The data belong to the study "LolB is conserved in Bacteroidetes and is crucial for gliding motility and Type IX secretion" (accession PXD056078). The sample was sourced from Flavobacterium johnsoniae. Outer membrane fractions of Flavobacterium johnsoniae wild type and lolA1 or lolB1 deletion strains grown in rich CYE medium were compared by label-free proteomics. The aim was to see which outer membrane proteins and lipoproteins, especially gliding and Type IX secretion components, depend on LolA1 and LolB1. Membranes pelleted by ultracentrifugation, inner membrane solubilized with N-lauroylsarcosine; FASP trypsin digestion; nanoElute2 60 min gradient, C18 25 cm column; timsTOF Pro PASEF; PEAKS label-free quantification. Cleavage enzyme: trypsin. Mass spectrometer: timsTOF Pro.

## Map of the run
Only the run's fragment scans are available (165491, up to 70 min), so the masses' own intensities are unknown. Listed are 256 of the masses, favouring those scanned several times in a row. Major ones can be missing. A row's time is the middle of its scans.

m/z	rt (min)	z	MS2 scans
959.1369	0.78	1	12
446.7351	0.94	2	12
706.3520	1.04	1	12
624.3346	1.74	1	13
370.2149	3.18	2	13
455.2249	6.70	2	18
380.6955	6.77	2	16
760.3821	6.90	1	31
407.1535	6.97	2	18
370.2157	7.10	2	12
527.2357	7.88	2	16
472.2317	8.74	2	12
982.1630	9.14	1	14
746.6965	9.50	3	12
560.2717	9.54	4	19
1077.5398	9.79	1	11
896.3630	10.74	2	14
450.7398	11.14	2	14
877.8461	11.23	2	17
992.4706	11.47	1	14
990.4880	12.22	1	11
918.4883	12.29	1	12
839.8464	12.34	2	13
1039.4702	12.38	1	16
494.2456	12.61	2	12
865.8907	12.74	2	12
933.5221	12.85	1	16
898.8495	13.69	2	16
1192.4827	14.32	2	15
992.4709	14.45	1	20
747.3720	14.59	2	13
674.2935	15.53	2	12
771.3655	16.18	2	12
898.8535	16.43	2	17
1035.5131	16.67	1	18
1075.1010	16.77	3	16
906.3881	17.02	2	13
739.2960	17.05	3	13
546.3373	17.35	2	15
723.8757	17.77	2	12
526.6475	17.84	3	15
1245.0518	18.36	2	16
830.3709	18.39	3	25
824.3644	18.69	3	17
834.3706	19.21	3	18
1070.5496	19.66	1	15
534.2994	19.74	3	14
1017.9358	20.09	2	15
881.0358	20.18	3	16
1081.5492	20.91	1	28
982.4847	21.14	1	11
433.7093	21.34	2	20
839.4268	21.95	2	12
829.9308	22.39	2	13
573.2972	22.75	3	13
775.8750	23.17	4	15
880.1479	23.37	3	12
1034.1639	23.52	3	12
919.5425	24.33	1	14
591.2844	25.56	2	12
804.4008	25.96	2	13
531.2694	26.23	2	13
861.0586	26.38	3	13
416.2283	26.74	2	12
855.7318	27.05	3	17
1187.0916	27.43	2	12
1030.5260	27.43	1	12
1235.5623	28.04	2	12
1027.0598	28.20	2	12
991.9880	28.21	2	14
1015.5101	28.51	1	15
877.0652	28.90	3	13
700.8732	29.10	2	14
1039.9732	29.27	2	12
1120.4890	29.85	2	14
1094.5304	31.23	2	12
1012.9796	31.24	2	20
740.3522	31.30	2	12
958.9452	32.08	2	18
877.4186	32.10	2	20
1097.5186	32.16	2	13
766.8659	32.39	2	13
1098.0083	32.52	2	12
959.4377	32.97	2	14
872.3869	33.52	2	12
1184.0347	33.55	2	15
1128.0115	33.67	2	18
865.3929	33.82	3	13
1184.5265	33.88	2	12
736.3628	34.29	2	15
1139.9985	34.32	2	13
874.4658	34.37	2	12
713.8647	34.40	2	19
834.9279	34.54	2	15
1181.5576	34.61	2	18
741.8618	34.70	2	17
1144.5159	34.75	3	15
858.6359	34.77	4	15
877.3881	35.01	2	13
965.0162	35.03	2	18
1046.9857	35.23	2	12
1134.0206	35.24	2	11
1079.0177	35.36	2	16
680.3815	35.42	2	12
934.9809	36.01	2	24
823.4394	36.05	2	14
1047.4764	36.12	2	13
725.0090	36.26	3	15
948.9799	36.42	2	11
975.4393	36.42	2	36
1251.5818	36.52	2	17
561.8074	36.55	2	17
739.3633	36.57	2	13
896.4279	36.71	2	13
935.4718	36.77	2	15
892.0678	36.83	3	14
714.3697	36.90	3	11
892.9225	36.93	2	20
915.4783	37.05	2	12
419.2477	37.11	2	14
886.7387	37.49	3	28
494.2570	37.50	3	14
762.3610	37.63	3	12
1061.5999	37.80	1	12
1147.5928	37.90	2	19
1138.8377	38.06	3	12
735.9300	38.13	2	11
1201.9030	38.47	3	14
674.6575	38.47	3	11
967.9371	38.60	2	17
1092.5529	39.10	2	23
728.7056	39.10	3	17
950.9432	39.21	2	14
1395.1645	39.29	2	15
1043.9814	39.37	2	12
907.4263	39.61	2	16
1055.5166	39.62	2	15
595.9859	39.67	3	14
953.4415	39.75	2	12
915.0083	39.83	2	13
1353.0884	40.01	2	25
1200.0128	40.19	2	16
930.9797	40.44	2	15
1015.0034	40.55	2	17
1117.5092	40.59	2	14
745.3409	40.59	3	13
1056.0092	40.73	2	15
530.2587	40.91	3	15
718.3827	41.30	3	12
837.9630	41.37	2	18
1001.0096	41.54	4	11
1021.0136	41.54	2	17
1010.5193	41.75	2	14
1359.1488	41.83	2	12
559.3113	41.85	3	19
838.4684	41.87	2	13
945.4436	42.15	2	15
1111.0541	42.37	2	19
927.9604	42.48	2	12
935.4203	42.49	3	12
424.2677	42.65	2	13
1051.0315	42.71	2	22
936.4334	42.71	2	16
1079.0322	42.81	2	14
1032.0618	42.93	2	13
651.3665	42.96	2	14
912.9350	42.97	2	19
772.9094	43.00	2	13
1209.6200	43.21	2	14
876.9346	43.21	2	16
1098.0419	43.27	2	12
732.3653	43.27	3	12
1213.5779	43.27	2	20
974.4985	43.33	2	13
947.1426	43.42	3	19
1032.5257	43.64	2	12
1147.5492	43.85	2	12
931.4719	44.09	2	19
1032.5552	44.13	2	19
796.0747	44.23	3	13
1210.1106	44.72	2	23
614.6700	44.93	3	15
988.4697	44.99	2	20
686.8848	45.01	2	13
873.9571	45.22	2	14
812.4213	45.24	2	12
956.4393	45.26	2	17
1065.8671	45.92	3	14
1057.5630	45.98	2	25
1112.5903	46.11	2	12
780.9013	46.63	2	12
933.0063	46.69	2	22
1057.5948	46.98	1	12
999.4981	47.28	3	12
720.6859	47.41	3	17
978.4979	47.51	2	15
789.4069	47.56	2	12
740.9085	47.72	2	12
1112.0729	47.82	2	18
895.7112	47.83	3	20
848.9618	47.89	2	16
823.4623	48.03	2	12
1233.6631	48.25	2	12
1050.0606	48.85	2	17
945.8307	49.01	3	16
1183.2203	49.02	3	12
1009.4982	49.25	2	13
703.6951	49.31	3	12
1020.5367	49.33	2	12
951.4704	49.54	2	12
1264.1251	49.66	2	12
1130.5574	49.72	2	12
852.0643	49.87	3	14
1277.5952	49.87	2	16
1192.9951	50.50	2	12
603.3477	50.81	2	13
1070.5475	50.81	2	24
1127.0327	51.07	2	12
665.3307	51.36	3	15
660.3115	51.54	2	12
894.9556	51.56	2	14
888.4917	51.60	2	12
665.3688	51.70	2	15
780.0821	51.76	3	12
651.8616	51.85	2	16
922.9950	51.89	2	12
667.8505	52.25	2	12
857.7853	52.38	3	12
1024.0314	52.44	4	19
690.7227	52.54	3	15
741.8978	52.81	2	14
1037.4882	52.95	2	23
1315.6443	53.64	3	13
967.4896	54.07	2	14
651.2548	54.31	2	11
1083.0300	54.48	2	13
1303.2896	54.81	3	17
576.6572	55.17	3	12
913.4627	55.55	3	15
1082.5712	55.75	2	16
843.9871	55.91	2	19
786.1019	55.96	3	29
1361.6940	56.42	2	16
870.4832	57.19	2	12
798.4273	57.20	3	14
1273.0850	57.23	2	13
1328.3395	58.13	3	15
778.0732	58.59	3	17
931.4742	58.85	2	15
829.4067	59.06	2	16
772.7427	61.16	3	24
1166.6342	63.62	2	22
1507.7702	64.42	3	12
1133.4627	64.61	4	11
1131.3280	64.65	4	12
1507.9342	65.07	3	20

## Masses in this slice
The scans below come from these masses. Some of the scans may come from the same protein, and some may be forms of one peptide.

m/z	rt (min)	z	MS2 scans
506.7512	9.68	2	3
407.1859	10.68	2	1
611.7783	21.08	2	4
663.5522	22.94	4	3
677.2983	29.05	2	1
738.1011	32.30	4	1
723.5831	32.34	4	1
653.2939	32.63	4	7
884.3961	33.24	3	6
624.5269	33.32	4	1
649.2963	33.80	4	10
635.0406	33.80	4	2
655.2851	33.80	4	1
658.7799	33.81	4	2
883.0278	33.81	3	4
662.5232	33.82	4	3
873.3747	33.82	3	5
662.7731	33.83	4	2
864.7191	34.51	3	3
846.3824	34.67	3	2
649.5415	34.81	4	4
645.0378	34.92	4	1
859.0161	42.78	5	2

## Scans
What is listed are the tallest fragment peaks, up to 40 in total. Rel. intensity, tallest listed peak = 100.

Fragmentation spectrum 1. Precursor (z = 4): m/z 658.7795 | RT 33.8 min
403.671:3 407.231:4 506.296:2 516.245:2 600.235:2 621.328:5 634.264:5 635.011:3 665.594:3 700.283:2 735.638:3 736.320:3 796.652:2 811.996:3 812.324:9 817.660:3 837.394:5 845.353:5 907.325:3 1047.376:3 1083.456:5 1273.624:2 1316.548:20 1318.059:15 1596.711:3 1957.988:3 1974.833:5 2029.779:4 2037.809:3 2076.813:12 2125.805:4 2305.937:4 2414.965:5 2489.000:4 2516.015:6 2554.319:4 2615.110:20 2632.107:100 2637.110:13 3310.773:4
Best match: VVNDKPDFEC(+57.02)MVEGHTDDVPYK + a calcium ion in place of two protons (+37.947 Da) (site open) - uncertain, 40%; or none of these - uncertain, 60%
Ions assigned:
* 403.671 = b7++
* 407.231 = y3+
* 506.296 = y4+
* 516.245 = y9++
* 621.328 = y5+
* 735.638 = y18+++
* 811.996 = y20+++
* 837.394 = y7+
* 2076.813 = y17+
* 2305.937 = b20-NH3+
* 2516.015 = y21-NH3+
* 2632.107 = precursor+

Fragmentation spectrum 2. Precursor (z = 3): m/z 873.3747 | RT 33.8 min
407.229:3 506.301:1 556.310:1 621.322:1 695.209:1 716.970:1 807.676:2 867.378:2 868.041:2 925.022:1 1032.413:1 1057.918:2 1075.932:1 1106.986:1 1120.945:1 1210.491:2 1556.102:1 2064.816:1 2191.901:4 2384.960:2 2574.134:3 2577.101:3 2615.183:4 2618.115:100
Best match: VVNDKPDFEC(+57.02)MVEGHTDDVPYK with an aluminium ion in place of three protons (+23.958 Da); the site is not settled - uncertain, 40%; or none of these - uncertain, 60%
Ions assigned:
* 407.229 = y3+
* 506.301 = y4+
* 556.310 = b5+
* 621.322 = y5+
* 867.378 = precursor-H2O+++
* 1210.491 = y20++
* 2618.115 = precursor+

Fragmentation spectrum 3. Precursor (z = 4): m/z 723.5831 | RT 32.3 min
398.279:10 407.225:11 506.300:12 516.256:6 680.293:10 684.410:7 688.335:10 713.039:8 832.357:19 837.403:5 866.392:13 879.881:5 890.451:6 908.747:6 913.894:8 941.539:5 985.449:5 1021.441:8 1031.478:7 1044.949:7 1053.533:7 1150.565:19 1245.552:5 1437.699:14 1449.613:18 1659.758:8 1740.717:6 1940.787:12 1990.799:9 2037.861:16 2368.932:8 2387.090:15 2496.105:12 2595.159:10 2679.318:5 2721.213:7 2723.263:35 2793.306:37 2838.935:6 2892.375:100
Best match: VAKVVN(-17.03)DKPDFEC(+57.02)M(+15.99)VEGHTDDVPYK - outside chance, 30%; or VAKVVN(-17.03)DKP(+15.99)DFEC(+57.02)MVEGHTDDVPYK - outside chance, 5%; or none of these - favoured, 65%
Ions assigned, assuming the first:
* 398.279 = b4+
* 407.225 = y3+
* 506.300 = y4+
* 837.403 = y7+
* 866.392 = b15++
* 1031.478 = y9+
* 1940.787 = y16-NH3+
* 2037.861 = y17-NH3+
* 2721.213 = y23+

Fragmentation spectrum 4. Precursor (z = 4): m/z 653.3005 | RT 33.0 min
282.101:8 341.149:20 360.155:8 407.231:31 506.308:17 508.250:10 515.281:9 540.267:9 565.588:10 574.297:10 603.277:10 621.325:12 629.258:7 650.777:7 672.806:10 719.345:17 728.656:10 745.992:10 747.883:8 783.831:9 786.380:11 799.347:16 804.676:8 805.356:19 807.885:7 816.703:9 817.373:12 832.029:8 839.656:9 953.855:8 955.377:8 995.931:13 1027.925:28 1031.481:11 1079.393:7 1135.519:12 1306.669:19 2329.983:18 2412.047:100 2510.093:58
Best match: VVNDKPDFEC(+57.02)M(+15.99)VEGHTDDVPYK - probable, 90%
Ions assigned:
* 360.155 = int. PDF
* 407.231 = y3+
* 621.325 = y5+
* 783.831 = y13++
* 804.676 = y20+++
* 995.931 = y17-CH4SO++
* 1027.925 = y17++
* 1031.481 = y9+
* 2412.047 = y20+

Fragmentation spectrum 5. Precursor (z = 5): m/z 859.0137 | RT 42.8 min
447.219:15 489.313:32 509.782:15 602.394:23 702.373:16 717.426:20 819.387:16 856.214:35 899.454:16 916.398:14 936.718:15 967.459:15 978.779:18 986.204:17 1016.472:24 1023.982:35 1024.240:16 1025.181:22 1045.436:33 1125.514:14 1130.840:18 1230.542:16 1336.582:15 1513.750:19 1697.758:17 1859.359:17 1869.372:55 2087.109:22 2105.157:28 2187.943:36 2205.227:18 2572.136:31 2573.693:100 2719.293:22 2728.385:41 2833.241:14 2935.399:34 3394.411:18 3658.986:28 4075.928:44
Best match: VVNDKPDFEC(+57.02)MVEGHTDDVPYKSNGVILDNWDLSVKR - uncertain, 60%; or none of these - uncertain, 40%
Ions assigned:
* 489.313 = y4+
* 602.394 = y5+
* 717.426 = y6+
* 819.387 = y35^5
* 1230.542 = b32+++
* 1859.359 = y32-H2O++
* 2087.109 = y18-NH3+
* 2187.943 = b19+
* 2728.385 = y24+
* 4075.928 = y35-NH3+

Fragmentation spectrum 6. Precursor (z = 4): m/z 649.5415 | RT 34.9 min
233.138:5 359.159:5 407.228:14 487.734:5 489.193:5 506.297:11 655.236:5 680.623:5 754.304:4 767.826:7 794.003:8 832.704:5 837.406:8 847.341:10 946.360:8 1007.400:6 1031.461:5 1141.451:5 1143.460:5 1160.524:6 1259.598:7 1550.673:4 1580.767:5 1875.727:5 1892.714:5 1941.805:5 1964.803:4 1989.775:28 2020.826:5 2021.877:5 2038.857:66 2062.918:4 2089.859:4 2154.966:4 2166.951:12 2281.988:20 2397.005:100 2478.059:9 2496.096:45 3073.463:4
Best match: VVN(+0.98)DKPDFEC(+57.02)MVEGHTDDVPYK - uncertain, 60%; or VVNDKPDFEC(+57.02)MVEGHTDDVPYK via the M+1 peak - outside chance, 25%
Ions assigned, assuming the first:
* 359.159 = int. N(+0.98)DK
* 407.228 = y3+
* 487.734 = y8++
* 506.297 = y4+
* 832.704 = y21+++
* 837.406 = y7+
* 1160.524 = y10+
* 1259.598 = y11+
* 1550.673 = y13+
* 1941.805 = y16+
* 2020.826 = y17-H2O+
* 2038.857 = y17+
* 2089.859 = b18+
* 2166.951 = y18+
* 2281.988 = y19+
* 2397.005 = y20+
* 2478.059 = y21-H2O+
* 2496.096 = y21+

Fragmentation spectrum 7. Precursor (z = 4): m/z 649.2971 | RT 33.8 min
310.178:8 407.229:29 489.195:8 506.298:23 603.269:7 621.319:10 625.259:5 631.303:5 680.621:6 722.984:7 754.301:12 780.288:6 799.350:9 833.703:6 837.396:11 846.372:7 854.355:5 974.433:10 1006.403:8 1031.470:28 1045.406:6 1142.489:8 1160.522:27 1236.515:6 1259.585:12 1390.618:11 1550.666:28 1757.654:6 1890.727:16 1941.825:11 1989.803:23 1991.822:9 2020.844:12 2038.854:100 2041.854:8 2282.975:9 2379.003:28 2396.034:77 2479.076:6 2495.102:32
Against scan 4, this peptide measures about 16.01 Da lighter. Shared peaks include scan 4's y3+, y5+ and y9+. Shifted by that mass, divided by the ion's charge: scan 4's y20+ to 2396.034, y20+++ to 799.350.
Best match: VVNDKPDFEC(+57.02)MVEGHTDDVPYK - secure, 99%
Ions assigned:
* 310.178 = y2+
* 407.229 = y3+
* 489.195 = int. PDFE
* 506.298 = y4+
* 621.319 = y5+
* 722.984 = y18+++
* 799.350 = y20+++
* 837.396 = y7+
* 1031.470 = y9+
* 1142.489 = y10-H2O+
* 1160.522 = y10+
* 1259.585 = y11+
* 1390.618 = y12+
* 1550.666 = y13+
* 1941.825 = y16+
* 2020.844 = y17-H2O+
* 2038.854 = y17+
* 2379.003 = y20-NH3+
* 2396.034 = y20+
* 2495.102 = y21+

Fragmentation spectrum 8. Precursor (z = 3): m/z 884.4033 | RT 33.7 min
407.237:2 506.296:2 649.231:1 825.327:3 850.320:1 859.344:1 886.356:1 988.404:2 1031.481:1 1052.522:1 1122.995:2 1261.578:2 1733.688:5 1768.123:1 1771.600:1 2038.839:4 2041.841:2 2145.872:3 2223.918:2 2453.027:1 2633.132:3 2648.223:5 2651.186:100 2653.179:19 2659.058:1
Best match: VVNDK(+57.02)PDFEC(+57.02)MVEGHTDDVPYK - outside chance, 30%; or none of these - favoured, 70%
Ions assigned:
* 407.237 = y3+
* 506.296 = y4+
* 1031.481 = y9+
* 1122.995 = b19++
* 2038.839 = y17+
* 2145.872 = b18+
* 2453.027 = y20+

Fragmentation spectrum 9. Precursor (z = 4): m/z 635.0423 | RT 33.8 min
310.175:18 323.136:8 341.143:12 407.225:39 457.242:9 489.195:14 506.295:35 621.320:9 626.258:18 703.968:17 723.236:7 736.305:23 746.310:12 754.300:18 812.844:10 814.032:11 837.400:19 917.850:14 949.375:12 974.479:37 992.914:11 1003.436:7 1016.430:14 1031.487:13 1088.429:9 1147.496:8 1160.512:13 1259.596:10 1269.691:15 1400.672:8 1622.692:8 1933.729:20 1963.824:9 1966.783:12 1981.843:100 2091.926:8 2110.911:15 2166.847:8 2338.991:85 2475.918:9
Relative to scan 7, this peptide measures about 57.02 Da lighter. Recurring here: scan 7's y2+, y3+, y4+, y5+, y7+, y9+, y10+ and y11+. Moved by the same mass, divided by the ion's charge: scan 7's y17+ to 1981.843, y18+++ to 703.968, y20+ to 2338.991.
Best match: VVNDKPDFECMVEGHTDDVPYK - secure, 99%
Ions assigned:
* 310.175 = y2+
* 407.225 = y3+
* 457.242 = int. VNDK
* 489.195 = int. PDFE
* 506.295 = y4+
* 621.320 = y5+
* 703.968 = y18+++
* 837.400 = y7+
* 1016.430 = b18++
* 1031.487 = y9+
* 1147.496 = b10+
* 1160.512 = y10+
* 1259.596 = y11+
* 1622.692 = y14+
* 1963.824 = y17-H2O+
* 1981.843 = y17+
* 2091.926 = y18-H2O+
* 2338.991 = y20+

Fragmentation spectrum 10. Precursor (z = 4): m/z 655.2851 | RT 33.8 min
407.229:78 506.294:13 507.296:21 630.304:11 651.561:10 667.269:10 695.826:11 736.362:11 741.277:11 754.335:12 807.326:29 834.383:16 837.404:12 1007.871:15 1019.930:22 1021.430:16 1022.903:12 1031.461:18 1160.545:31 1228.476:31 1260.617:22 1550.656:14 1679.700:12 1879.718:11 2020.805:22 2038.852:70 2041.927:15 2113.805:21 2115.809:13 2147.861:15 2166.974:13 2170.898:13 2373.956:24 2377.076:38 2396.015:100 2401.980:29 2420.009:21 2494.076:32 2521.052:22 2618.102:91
Against scan 7, this peptide measures about 23.95 Da heavier. The peaks in common include that scan's y3+, y4+, y7+, y9+, y10+, y13+ and y17+. Moved by the same mass, divided by the ion's charge: that scan's y20+ to 2420.009, y20+++ to 807.326.
Best match: VVNDKPDFEC(+57.02)MVEGHTDDVPYK, carrying an aluminium ion in place of three protons (+23.958 Da) at an undetermined site - probable, 90%
Ions assigned:
* 407.229 = y3+
* 506.294 = y4+
* 630.304 = y11++
* 695.826 = y12++
* 736.362 = y6+
* 807.326 = y20+++
* 837.404 = y7+
* 1019.930 = y17++
* 1031.461 = y9+
* 1160.545 = y10+
* 1228.476 = b10+
* 1550.656 = y13+
* 1679.700 = y14+
* 2020.805 = y17-H2O+
* 2038.852 = y17+
* 2166.974 = y18+
* 2401.980 = y20-H2O+
* 2420.009 = y20+
* 2618.102 = precursor+

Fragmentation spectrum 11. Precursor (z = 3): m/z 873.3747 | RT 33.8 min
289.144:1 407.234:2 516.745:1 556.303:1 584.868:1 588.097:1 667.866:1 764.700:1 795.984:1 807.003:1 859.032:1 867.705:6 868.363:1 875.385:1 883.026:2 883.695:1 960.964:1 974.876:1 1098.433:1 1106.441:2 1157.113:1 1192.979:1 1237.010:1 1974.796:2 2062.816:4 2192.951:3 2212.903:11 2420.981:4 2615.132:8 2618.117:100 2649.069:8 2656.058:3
Best match: VVNDKPDFEC(+57.02)MVEGHTDDVPYK with an aluminium ion in place of three protons (+23.958 Da) (unlocalised) - outside chance, 25%; or none of these - favoured, 75%
Ions assigned:
* 407.234 = y3+
* 556.303 = b5+
* 867.705 = precursor-NH3+++
* 974.876 = y16-NH3++
* 1106.441 = b19++
* 2062.816 = y17+
* 2618.117 = precursor+

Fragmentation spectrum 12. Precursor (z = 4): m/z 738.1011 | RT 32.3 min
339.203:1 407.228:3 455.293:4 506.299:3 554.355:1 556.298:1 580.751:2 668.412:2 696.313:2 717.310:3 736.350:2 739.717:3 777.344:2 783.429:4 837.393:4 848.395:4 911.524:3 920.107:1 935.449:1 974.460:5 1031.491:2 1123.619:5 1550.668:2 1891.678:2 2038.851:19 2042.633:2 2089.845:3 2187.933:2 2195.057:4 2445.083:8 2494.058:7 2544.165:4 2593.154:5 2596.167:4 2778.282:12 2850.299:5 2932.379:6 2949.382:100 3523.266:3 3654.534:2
Best match: VAK(+57.02)VVNDKPDFEC(+57.02)MVEGHTDDVPYK - uncertain, 45%; or (+57.02)-VAKVVNDKPDFEC(+57.02)MVEGHTDDVPYK - outside chance, 25%; or none of these - outside chance, 30%
Ions assigned, assuming the first:
* 339.203 = b3-NH3+
* 407.228 = y3+
* 455.293 = b4+
* 506.299 = y4+
* 554.355 = b5+
* 668.412 = b6+
* 736.350 = y6+
* 783.429 = b7+
* 837.393 = y7+
* 848.395 = b22+++
* 911.524 = b8+
* 974.460 = y8+
* 1031.491 = y9+
* 1123.619 = b10+
* 1550.668 = y13+
* 2038.851 = y17+
* 2850.299 = y24+
* 2949.382 = precursor+

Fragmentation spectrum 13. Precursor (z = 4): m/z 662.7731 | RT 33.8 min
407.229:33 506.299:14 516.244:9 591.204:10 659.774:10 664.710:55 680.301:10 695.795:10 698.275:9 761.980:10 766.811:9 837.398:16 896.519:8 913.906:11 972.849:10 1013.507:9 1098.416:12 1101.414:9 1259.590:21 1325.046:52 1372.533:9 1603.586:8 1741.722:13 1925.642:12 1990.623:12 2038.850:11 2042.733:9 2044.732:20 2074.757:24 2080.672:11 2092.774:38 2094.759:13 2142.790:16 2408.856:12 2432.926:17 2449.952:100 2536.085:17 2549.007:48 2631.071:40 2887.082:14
Best match: VVNDKPDFEC(+57.02)M(+15.99)VEGHTDDVPYK plus a calcium ion in place of two protons (+37.947 Da), site not determined - uncertain, 40%; or none of these - uncertain, 60%
Ions assigned:
* 407.229 = y3+
* 506.299 = y4+
* 516.244 = y9++
* 698.275 = y17+++
* 837.398 = y7+
* 1259.590 = y11+
* 2074.757 = y17-H2O+
* 2092.774 = y17+
* 2142.790 = b18+
* 2432.926 = y20-NH3+
* 2449.952 = y20+
* 2549.007 = y21+

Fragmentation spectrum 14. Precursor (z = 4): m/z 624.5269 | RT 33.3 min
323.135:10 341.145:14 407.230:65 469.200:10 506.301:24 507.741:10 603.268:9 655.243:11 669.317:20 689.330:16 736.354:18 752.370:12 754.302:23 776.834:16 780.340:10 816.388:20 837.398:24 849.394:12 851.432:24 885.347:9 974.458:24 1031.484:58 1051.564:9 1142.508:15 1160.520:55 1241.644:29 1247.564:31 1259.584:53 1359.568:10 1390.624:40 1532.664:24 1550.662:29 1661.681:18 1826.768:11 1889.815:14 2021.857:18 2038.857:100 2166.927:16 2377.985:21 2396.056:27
Relative to scan 9, this peptide measures about 42.06 Da lighter. Recurring here: scan 9's y3+, y4+, y7+, y9+, y10+ and y11+.
Best match: VNDKPDFEC(+57.02)MVEGHTDDVPYK - secure, 99%
Ions assigned:
* 407.230 = y3+
* 506.301 = y4+
* 669.317 = b6+
* 736.354 = y6+
* 816.388 = b7+
* 837.398 = y7+
* 974.458 = y8+
* 1031.484 = y9+
* 1142.508 = y10-H2O+
* 1160.520 = y10+
* 1259.584 = y11+
* 1390.624 = y12+
* 1532.664 = y13-H2O+
* 1550.662 = y13+
* 1661.681 = y14-H2O+
* 1826.768 = y15+
* 2021.857 = y17-NH3+
* 2038.857 = y17+
* 2166.927 = y18+
* 2377.985 = y20-H2O+
* 2396.056 = y20+

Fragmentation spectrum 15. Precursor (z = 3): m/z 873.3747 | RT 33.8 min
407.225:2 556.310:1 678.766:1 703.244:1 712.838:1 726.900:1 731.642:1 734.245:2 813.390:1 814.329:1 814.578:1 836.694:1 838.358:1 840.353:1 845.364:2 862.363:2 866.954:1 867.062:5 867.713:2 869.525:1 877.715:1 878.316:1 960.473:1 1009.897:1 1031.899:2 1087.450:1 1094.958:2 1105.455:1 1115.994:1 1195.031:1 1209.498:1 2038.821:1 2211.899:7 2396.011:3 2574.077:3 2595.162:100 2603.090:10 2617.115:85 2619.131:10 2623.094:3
Best match: VVNDKPDFEC(+57.02)MVEGHTDDVPYK + an aluminium ion in place of three protons (+23.958 Da) (site open) - uncertain, 40%; or none of these - uncertain, 60%
Ions assigned:
* 407.225 = y3+
* 556.310 = b5+
* 814.329 = b14-NH3++
* 840.353 = y14++
* 867.713 = precursor-NH3+++
* 1031.899 = y17++
* 1087.450 = y18-NH3++
* 2211.899 = b19+

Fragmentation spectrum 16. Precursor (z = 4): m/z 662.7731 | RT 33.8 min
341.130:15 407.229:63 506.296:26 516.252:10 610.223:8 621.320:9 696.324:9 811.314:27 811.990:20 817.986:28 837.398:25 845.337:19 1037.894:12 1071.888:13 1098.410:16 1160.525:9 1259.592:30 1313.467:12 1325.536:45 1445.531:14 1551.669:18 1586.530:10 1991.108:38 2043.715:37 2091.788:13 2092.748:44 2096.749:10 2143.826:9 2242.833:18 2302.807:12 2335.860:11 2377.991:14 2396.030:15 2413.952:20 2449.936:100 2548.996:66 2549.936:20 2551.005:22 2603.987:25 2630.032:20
Best match: VVNDKPDFEC(+57.02)M(+15.99)VEGHTDDVPYK and a calcium ion in place of two protons (+37.947 Da), position not fixed by the fragments - uncertain, 40%; or none of these - uncertain, 60%
Ions assigned:
* 407.229 = y3+
* 506.296 = y4+
* 516.252 = y9++
* 621.320 = y5+
* 837.398 = y7+
* 1037.894 = y17-H2O++
* 1071.888 = b18++
* 1160.525 = y10+
* 1259.592 = y11+
* 2449.936 = y20+
* 2548.996 = y21+

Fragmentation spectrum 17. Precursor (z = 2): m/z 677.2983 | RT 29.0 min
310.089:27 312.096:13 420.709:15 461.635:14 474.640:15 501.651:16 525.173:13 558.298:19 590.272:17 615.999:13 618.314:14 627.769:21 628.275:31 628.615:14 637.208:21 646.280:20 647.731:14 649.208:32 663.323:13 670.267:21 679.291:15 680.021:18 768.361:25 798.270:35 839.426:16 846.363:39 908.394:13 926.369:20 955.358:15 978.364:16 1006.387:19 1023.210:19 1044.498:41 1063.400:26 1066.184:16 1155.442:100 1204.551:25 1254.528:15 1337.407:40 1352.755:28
Compared with scan 7, this peptide measures about 1240.58 Da lighter. Moved by the same mass: that scan's y13+ to 310.089 (y2+ here), y17+ to 798.270 (y6+ here), y20+ to 1155.442 (y9+ here), y21+ to 1254.528 (y10+ here).
Best match: VVNDKPDFEC(+57.02)M - secure, 99%
Ions assigned:
* 310.089 = y2+
* 627.769 = y10++
* 628.275 = y10++ isotope
* 798.270 = y6+
* 926.369 = y7+
* 1044.498 = b9+
* 1155.442 = y9+
* 1204.551 = b10+
* 1254.528 = y10+

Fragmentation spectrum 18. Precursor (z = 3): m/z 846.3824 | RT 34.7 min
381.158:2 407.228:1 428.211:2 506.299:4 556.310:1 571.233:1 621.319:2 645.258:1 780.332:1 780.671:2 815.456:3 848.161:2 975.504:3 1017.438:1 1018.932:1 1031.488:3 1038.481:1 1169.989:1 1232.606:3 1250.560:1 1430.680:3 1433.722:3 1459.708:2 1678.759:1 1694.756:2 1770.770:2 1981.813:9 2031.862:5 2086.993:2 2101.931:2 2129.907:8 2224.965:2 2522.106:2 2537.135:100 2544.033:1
Same neutral mass as scan 9, at another charge. The peaks in common include that scan's y3+, y4+, y5+, y9+ and y17+.
Best match: VVNDKPDFECMVEGHTDDVPYK - probable, 90%
Ions assigned:
* 407.228 = y3+
* 428.211 = b4+
* 506.299 = y4+
* 556.310 = b5+
* 621.319 = y5+
* 780.332 = y20+++
* 780.671 = y20+++ isotope
* 1031.488 = y9+
* 1169.989 = y20++
* 1981.813 = y17+
* 2031.862 = b18+
* 2224.965 = y19+
* 2537.135 = precursor+

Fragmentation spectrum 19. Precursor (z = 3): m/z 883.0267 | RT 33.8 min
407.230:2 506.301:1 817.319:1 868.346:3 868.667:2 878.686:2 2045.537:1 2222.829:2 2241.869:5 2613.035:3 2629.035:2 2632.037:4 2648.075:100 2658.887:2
Best match: VVNDKPDFEC(+57.02)MVEGHTDDVPYK plus an iron(III) ion in place of three protons (+52.911 Da), site not determined - uncertain, 40%; or none of these - uncertain, 60%
Ions assigned:
* 407.230 = y3+
* 506.301 = y4+
* 2222.829 = b19-H2O+

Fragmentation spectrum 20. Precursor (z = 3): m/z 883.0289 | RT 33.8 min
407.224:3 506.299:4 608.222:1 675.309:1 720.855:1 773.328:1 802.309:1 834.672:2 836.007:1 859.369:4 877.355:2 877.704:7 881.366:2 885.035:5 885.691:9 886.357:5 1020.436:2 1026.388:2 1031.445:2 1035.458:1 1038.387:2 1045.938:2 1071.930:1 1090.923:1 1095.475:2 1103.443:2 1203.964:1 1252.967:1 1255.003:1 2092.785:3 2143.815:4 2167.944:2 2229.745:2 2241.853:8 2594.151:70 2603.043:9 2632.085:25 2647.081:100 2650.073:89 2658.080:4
Best match: VVNDKPDFEC(+57.02)MVEGHTDDVPYK plus an iron(III) ion in place of three protons (+52.911 Da), site not determined - uncertain, 40%; or none of these - uncertain, 60%
Ions assigned:
* 407.224 = y3+
* 506.299 = y4+
* 877.355 = precursor-NH3+++
* 2647.081 = precursor+

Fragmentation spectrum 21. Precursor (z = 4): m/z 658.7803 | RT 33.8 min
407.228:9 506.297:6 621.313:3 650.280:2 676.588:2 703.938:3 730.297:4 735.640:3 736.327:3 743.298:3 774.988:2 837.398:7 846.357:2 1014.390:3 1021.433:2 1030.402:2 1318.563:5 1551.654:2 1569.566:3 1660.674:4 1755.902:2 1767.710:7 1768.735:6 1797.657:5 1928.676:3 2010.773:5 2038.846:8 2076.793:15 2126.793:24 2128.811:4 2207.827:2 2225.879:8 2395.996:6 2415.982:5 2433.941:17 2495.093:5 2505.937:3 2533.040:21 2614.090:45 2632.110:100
Best match: VVNDKPDFEC(+57.02)MVEGHTDDVPYK and a calcium ion in place of two protons (+37.947 Da), position not fixed by the fragments - uncertain, 40%; or none of these - uncertain, 60%
Ions assigned:
* 407.228 = y3+
* 506.297 = y4+
* 621.313 = y5+
* 774.988 = b20+++
* 837.398 = y7+
* 2038.846 = y17+
* 2126.793 = b18+
* 2207.827 = b19-H2O+
* 2225.879 = b19+
* 2415.982 = y20-H2O+
* 2433.941 = y20+
* 2533.040 = y21+
* 2632.110 = precursor+

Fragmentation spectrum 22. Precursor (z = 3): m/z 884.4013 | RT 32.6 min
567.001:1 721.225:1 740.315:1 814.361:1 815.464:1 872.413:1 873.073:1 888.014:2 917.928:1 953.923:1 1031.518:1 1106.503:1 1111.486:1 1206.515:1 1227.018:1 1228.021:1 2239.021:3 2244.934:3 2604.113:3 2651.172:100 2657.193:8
Best match: VVNDK(+57.02)PDFEC(+57.02)MVEGHTDDVPYK - outside chance, 15%; or VVNDKPDFEC(+57.02)MVEGH(+57.02)TDDVPYK - outside chance, 15%; or none of these - favoured, 70%
Ions assigned, assuming the first:
* 1227.018 = y20++
* 2244.934 = b19+
* 2651.172 = precursor+

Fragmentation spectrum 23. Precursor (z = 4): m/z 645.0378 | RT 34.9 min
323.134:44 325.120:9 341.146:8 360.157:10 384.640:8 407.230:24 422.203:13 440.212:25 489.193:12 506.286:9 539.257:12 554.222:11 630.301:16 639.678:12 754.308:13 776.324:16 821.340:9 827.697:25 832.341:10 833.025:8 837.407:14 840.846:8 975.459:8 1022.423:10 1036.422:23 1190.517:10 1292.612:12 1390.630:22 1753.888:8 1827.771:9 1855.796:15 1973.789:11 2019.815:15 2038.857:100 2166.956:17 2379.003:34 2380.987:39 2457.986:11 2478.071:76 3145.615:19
Best match: VVN(-17.03)DKPDFEC(+57.02)MVEGHTDDVPYK - outside chance, 35%; or none of these - favoured, 65%
Ions assigned:
* 341.146 = int. N(-17.03)DK
* 360.157 = int. PDF
* 407.230 = y3+
* 440.212 = int. VN(-17.03)DK
* 630.301 = y11++
* 837.407 = y7+
* 1036.422 = b18++
* 1390.630 = y12+
* 2038.857 = y17+
* 2166.956 = y18+
* 2379.003 = y20+
* 2478.071 = y21+

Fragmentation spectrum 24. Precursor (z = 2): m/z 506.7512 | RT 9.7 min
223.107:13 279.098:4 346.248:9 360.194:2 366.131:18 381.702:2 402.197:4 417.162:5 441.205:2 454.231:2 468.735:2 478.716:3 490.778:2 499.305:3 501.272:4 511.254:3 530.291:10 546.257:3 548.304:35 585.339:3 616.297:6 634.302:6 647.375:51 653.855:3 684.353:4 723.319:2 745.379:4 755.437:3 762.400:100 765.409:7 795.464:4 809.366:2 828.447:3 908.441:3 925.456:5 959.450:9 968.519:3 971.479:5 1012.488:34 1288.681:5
Best match: SYDVSDKAK - secure, 99%
Ions assigned:
* 223.107 = a2+
* 279.098 = int. YD
* 346.248 = y3+
* 366.131 = b3+
* 381.702 = y7++
* 402.197 = int. SDKA
* 417.162 = int. DVSD
* 454.231 = y8-H2O++
* 530.291 = y5-H2O+
* 548.304 = y5+
* 647.375 = y6+
* 745.379 = y7-NH3+
* 762.400 = y7+
* 908.441 = y8-NH3+
* 925.456 = y8+

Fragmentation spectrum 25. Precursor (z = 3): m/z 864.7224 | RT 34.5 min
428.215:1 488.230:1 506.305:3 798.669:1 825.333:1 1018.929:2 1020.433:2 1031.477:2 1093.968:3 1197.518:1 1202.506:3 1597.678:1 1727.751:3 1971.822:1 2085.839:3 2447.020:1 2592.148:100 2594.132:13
Best match: VVNDKPD(-18.01)FEC(+57.02)M(+15.99)VEGHTDDVPYK - outside chance, 15%; or VVNDKPDFEC(+57.02)M(+15.99)VE(-18.01)GHTDDVPYK - outside chance, 10%; or VVNDKPDFE(-18.01)C(+57.02)M(+15.99)VEGHTDDVPYK - outside chance, 10%; or none of these - favoured, 65%
Ions assigned, assuming the first:
* 428.215 = b4+
* 506.305 = y4+
* 1018.929 = y17++
* 1031.477 = y9+
* 1197.518 = y20++
* 1971.822 = b17+
* 2592.148 = precursor+

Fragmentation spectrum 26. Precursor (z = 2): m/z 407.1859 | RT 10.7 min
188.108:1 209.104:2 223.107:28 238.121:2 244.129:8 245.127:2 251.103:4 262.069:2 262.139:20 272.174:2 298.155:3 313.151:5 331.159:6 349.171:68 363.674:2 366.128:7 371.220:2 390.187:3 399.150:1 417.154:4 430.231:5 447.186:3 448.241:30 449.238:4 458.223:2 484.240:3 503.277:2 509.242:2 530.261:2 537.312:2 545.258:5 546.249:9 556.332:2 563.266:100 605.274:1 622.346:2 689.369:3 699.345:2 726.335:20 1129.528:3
Relative to scan 24, this peptide measures about 199.13 Da lighter. Recurring here: scan 24's b3+. Shifted by that mass: that scan's y5+ to 349.171 (y3+ here), y6+ to 448.241 (y4+ here), y7+ to 563.266 (y5+ here), y8+ to 726.335 (y6+ here).
Best match: SYDVSDK - secure, 99%
Ions assigned:
* 223.107 = a2+
* 244.129 = y2-H2O+
* 251.103 = b2+
* 262.139 = y2+
* 331.159 = y3-H2O+
* 349.171 = y3+
* 363.674 = y6++
* 366.128 = b3+
* 430.231 = y4-H2O+
* 447.186 = b4-H2O+
* 448.241 = y4+
* 545.258 = y5-H2O+
* 546.249 = y5-NH3+
* 563.266 = y5+
* 726.335 = y6+

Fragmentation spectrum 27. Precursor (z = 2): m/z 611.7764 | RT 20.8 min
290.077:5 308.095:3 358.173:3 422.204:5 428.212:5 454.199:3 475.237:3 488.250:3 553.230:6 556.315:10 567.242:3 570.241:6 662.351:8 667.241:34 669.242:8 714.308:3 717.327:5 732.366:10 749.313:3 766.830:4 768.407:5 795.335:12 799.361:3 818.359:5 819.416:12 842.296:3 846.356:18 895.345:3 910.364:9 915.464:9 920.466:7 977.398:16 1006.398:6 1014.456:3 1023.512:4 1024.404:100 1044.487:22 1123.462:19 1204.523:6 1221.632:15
Compared with scan 17, the neutral mass is about 131.04 Da lighter. Shared peaks include scan 17's b9+. Moved by the same mass: scan 17's y6+ to 667.241 (y5+ here), y7+ to 795.335 (y6+ here), y9+ to 1024.404 (y8+ here), y10+ to 1123.462 (y9+ here).
Best match: VVNDKPDFEC(+57.02) - secure, 99%
Ions assigned:
* 290.077 = y2-H2O+
* 308.095 = y2+
* 358.173 = int. NDK
* 428.212 = b4+
* 488.250 = int. KPDF
* 553.230 = y9-H2O++
* 556.315 = b5+
* 667.241 = y5+
* 795.335 = y6+
* 910.364 = y7+
* 915.464 = b8+
* 1006.398 = y8-H2O+
* 1024.404 = y8+
* 1044.487 = b9+
* 1123.462 = y9+

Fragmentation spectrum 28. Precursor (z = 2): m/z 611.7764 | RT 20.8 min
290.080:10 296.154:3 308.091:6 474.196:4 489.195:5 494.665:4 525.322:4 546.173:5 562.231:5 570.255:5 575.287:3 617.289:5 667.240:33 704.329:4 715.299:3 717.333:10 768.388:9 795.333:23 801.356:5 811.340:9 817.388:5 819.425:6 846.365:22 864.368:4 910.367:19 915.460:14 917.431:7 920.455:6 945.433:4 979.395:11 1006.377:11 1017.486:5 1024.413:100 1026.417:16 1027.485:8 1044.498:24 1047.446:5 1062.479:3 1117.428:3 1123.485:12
The same precursor as scan 27 and at about the same time. Recurring here: that scan's b8+, b9+, y2+, y5+, y6+, y7+, y8+ and y9+.
Best match: VVNDKPDFEC(+57.02) - secure, 99%
Ions assigned:
* 290.080 = y2-H2O+
* 308.091 = y2+
* 489.195 = int. PDFE
* 562.231 = y9++
* 667.240 = y5+
* 768.388 = b7+
* 795.333 = y6+
* 910.367 = y7+
* 915.460 = b8+
* 1024.413 = y8+
* 1027.485 = b9-NH3+
* 1044.498 = b9+
* 1123.485 = y9+

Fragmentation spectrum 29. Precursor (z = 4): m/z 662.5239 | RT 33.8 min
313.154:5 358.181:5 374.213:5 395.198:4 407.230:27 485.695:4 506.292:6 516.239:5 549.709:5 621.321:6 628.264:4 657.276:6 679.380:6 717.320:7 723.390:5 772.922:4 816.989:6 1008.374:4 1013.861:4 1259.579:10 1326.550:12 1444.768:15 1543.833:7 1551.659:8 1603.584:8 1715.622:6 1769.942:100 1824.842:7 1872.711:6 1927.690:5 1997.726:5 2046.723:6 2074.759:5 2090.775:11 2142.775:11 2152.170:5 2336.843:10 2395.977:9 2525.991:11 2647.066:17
Best match: VVNDKPDFEC(+57.02)MVEGHTDDVPYK and an iron(III) ion in place of three protons (+52.911 Da), position not fixed by the fragments - uncertain, 40%; or none of these - uncertain, 60%
Ions assigned:
* 407.230 = y3+
* 506.292 = y4+
* 516.239 = y9++
* 621.321 = y5+
* 816.989 = y20+++
* 1013.861 = b17++
* 1259.579 = y11+

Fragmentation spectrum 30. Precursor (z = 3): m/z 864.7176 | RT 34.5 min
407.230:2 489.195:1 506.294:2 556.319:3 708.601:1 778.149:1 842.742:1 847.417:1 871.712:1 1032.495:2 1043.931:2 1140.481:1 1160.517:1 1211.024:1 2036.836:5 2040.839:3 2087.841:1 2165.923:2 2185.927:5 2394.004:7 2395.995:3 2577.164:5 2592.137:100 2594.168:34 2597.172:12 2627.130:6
Best match: VVNDKPD(-18.01)FEC(+57.02)M(+15.99)VEGHTDDVPYK - outside chance, 15%; or VVNDKPDFE(-18.01)C(+57.02)M(+15.99)VEGHTDDVPYK - outside chance, 15%; or none of these - favoured, 70%
Ions assigned, assuming the first:
* 407.230 = y3+
* 506.294 = y4+
* 556.319 = b5+
* 1043.931 = b18++
* 1140.481 = y19++
* 1160.517 = y10+
* 2036.836 = y17+
* 2185.927 = b19+
* 2394.004 = y20+
* 2592.137 = precursor+

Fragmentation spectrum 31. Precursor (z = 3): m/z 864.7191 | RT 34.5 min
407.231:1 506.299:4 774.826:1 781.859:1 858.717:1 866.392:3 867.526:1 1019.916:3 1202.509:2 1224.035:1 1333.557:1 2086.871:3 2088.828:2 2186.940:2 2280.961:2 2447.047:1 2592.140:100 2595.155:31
Best match: VVNDKPDFEC(+57.02)M(+15.99)VEGHT(-18.01)DDVPYK - outside chance, 10%; or VVNDKPDFEC(+57.02)M(+15.99)VEGHTDD(-18.01)VPYK - outside chance, 10%; or VVNDKPDFEC(+57.02)M(+15.99)VEGHTD(-18.01)DVPYK - outside chance, 5%; or VVNDKPDFEC(+57.02)M(+15.99)VE(-18.01)GHTDDVPYK - outside chance, 5%; or none of these - favoured, 70%
Ions assigned, assuming the first:
* 407.231 = y3+
* 506.299 = y4+
* 774.826 = y13++
* 858.717 = precursor-H2O+++
* 1333.557 = b11-H2O+
* 2086.871 = b18+
* 2592.140 = precursor+

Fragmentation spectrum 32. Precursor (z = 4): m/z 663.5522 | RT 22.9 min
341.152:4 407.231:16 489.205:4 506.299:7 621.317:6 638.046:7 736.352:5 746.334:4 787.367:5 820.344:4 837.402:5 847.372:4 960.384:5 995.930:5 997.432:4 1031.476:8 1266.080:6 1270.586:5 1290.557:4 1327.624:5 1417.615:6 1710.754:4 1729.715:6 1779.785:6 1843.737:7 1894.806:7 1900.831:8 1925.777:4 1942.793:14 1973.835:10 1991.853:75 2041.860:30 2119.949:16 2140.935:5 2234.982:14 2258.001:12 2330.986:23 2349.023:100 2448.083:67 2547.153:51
Best match: VVNDK(+57.02)PDFEC(+57.02)MVEGHTDDVPYK - outside chance, 20%; or (+57.02)-VVNDKPDFEC(+57.02)MVEGHTDDVPYK - outside chance, 10%; or none of these - favoured, 70%
Ions assigned, assuming the first:
* 407.231 = y3+
* 506.299 = y4+
* 621.317 = y5+
* 736.352 = y6+
* 746.334 = b12++
* 837.402 = y7+
* 1031.476 = y9+

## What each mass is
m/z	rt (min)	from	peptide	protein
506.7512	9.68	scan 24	SYDVSDKAK	Chemotaxis protein MotB (A0A1M5SNU0)
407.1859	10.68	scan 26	SYDVSDK	Chemotaxis protein MotB (A0A1M5SNU0)
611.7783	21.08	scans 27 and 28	VVNDKPDFEC(+57.02)	Chemotaxis protein MotB (A0A1M5SNU0)
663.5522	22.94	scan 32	VVNDK(+57.02)PDFEC(+57.02)MVEGHTDDVPYK (only a guess)	Chemotaxis protein MotB (A0A1M5SNU0), if the peptide is right
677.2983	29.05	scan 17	VVNDKPDFEC(+57.02)M	Chemotaxis protein MotB (A0A1M5SNU0)
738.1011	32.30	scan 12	VAK(+57.02)VVNDKPDFEC(+57.02)MVEGHTDDVPYK (only a guess)	Chemotaxis protein MotB (A0A1M5SNU0), if the peptide is right
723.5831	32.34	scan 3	VAKVVN(-17.03)DKPDFEC(+57.02)M(+15.99)VEGHTDDVPYK (only a guess)	Chemotaxis protein MotB (A0A1M5SNU0), if the peptide is right
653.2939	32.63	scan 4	VVNDKPDFEC(+57.02)M(+15.99)VEGHTDDVPYK	Chemotaxis protein MotB (A0A1M5SNU0)
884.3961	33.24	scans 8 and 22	VVNDK(+57.02)PDFEC(+57.02)MVEGHTDDVPYK (only a guess)	Chemotaxis protein MotB (A0A1M5SNU0), if the peptide is right
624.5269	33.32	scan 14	VNDKPDFEC(+57.02)MVEGHTDDVPYK	Chemotaxis protein MotB (A0A1M5SNU0)
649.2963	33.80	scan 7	VVNDKPDFEC(+57.02)MVEGHTDDVPYK	Chemotaxis protein MotB (A0A1M5SNU0)
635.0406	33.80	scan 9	VVNDKPDFECMVEGHTDDVPYK	Chemotaxis protein MotB (A0A1M5SNU0)
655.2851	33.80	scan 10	VVNDKPDFEC(+57.02)MVEGHTDDVPYK with an aluminium ion in place of three protons (+23.958 Da) (unlocalised)	Chemotaxis protein MotB (A0A1M5SNU0)
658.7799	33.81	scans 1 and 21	VVNDKPDFEC(+57.02)MVEGHTDDVPYK + a calcium ion in place of two protons (+37.947 Da) (site open) (only a guess)	Chemotaxis protein MotB (A0A1M5SNU0), if the peptide is right
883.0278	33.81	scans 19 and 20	VVNDKPDFEC(+57.02)MVEGHTDDVPYK, carrying an iron(III) ion in place of three protons (+52.911 Da) at an undetermined site (only a guess)	Chemotaxis protein MotB (A0A1M5SNU0), if the peptide is right
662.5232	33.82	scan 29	VVNDKPDFEC(+57.02)MVEGHTDDVPYK with an iron(III) ion in place of three protons (+52.911 Da); the site is not settled (only a guess)	Chemotaxis protein MotB (A0A1M5SNU0), if the peptide is right
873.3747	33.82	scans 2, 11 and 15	VVNDKPDFEC(+57.02)MVEGHTDDVPYK and an aluminium ion in place of three protons (+23.958 Da), position not fixed by the fragments (only a guess)	Chemotaxis protein MotB (A0A1M5SNU0), if the peptide is right
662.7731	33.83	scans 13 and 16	VVNDKPDFEC(+57.02)M(+15.99)VEGHTDDVPYK, carrying a calcium ion in place of two protons (+37.947 Da) at an undetermined site (only a guess)	Chemotaxis protein MotB (A0A1M5SNU0), if the peptide is right
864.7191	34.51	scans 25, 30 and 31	VVNDKPD(-18.01)FEC(+57.02)M(+15.99)VEGHTDDVPYK (only a guess)	Chemotaxis protein MotB (A0A1M5SNU0), if the peptide is right
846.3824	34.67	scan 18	VVNDKPDFECMVEGHTDDVPYK	Chemotaxis protein MotB (A0A1M5SNU0)
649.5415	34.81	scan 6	VVN(+0.98)DKPDFEC(+57.02)MVEGHTDDVPYK (uncertain)	Chemotaxis protein MotB (A0A1M5SNU0)
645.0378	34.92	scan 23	VVN(-17.03)DKPDFEC(+57.02)MVEGHTDDVPYK (only a guess)	Chemotaxis protein MotB (A0A1M5SNU0), if the peptide is right
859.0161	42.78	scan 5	VVNDKPDFEC(+57.02)MVEGHTDDVPYKSNGVILDNWDLSVKR (uncertain)	Chemotaxis protein MotB (A0A1M5SNU0), if the peptide is right

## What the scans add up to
- Scans 4, 6, 7, 9, 10, 14, 17, 18, 24, 26, 27 and 28: 6 peptides of Chemotaxis protein MotB (SAMN05444388_11065, A0A1M5SNU0). These scans cover residues 155-163 and 172-193 of its 277 residues. Scans 1, 2, 3, 5, 8, 11, 12, 13, 15, 16, 19, 20, 21, 22, 23, 25, 29, 30, 31 and 32 may belong here too.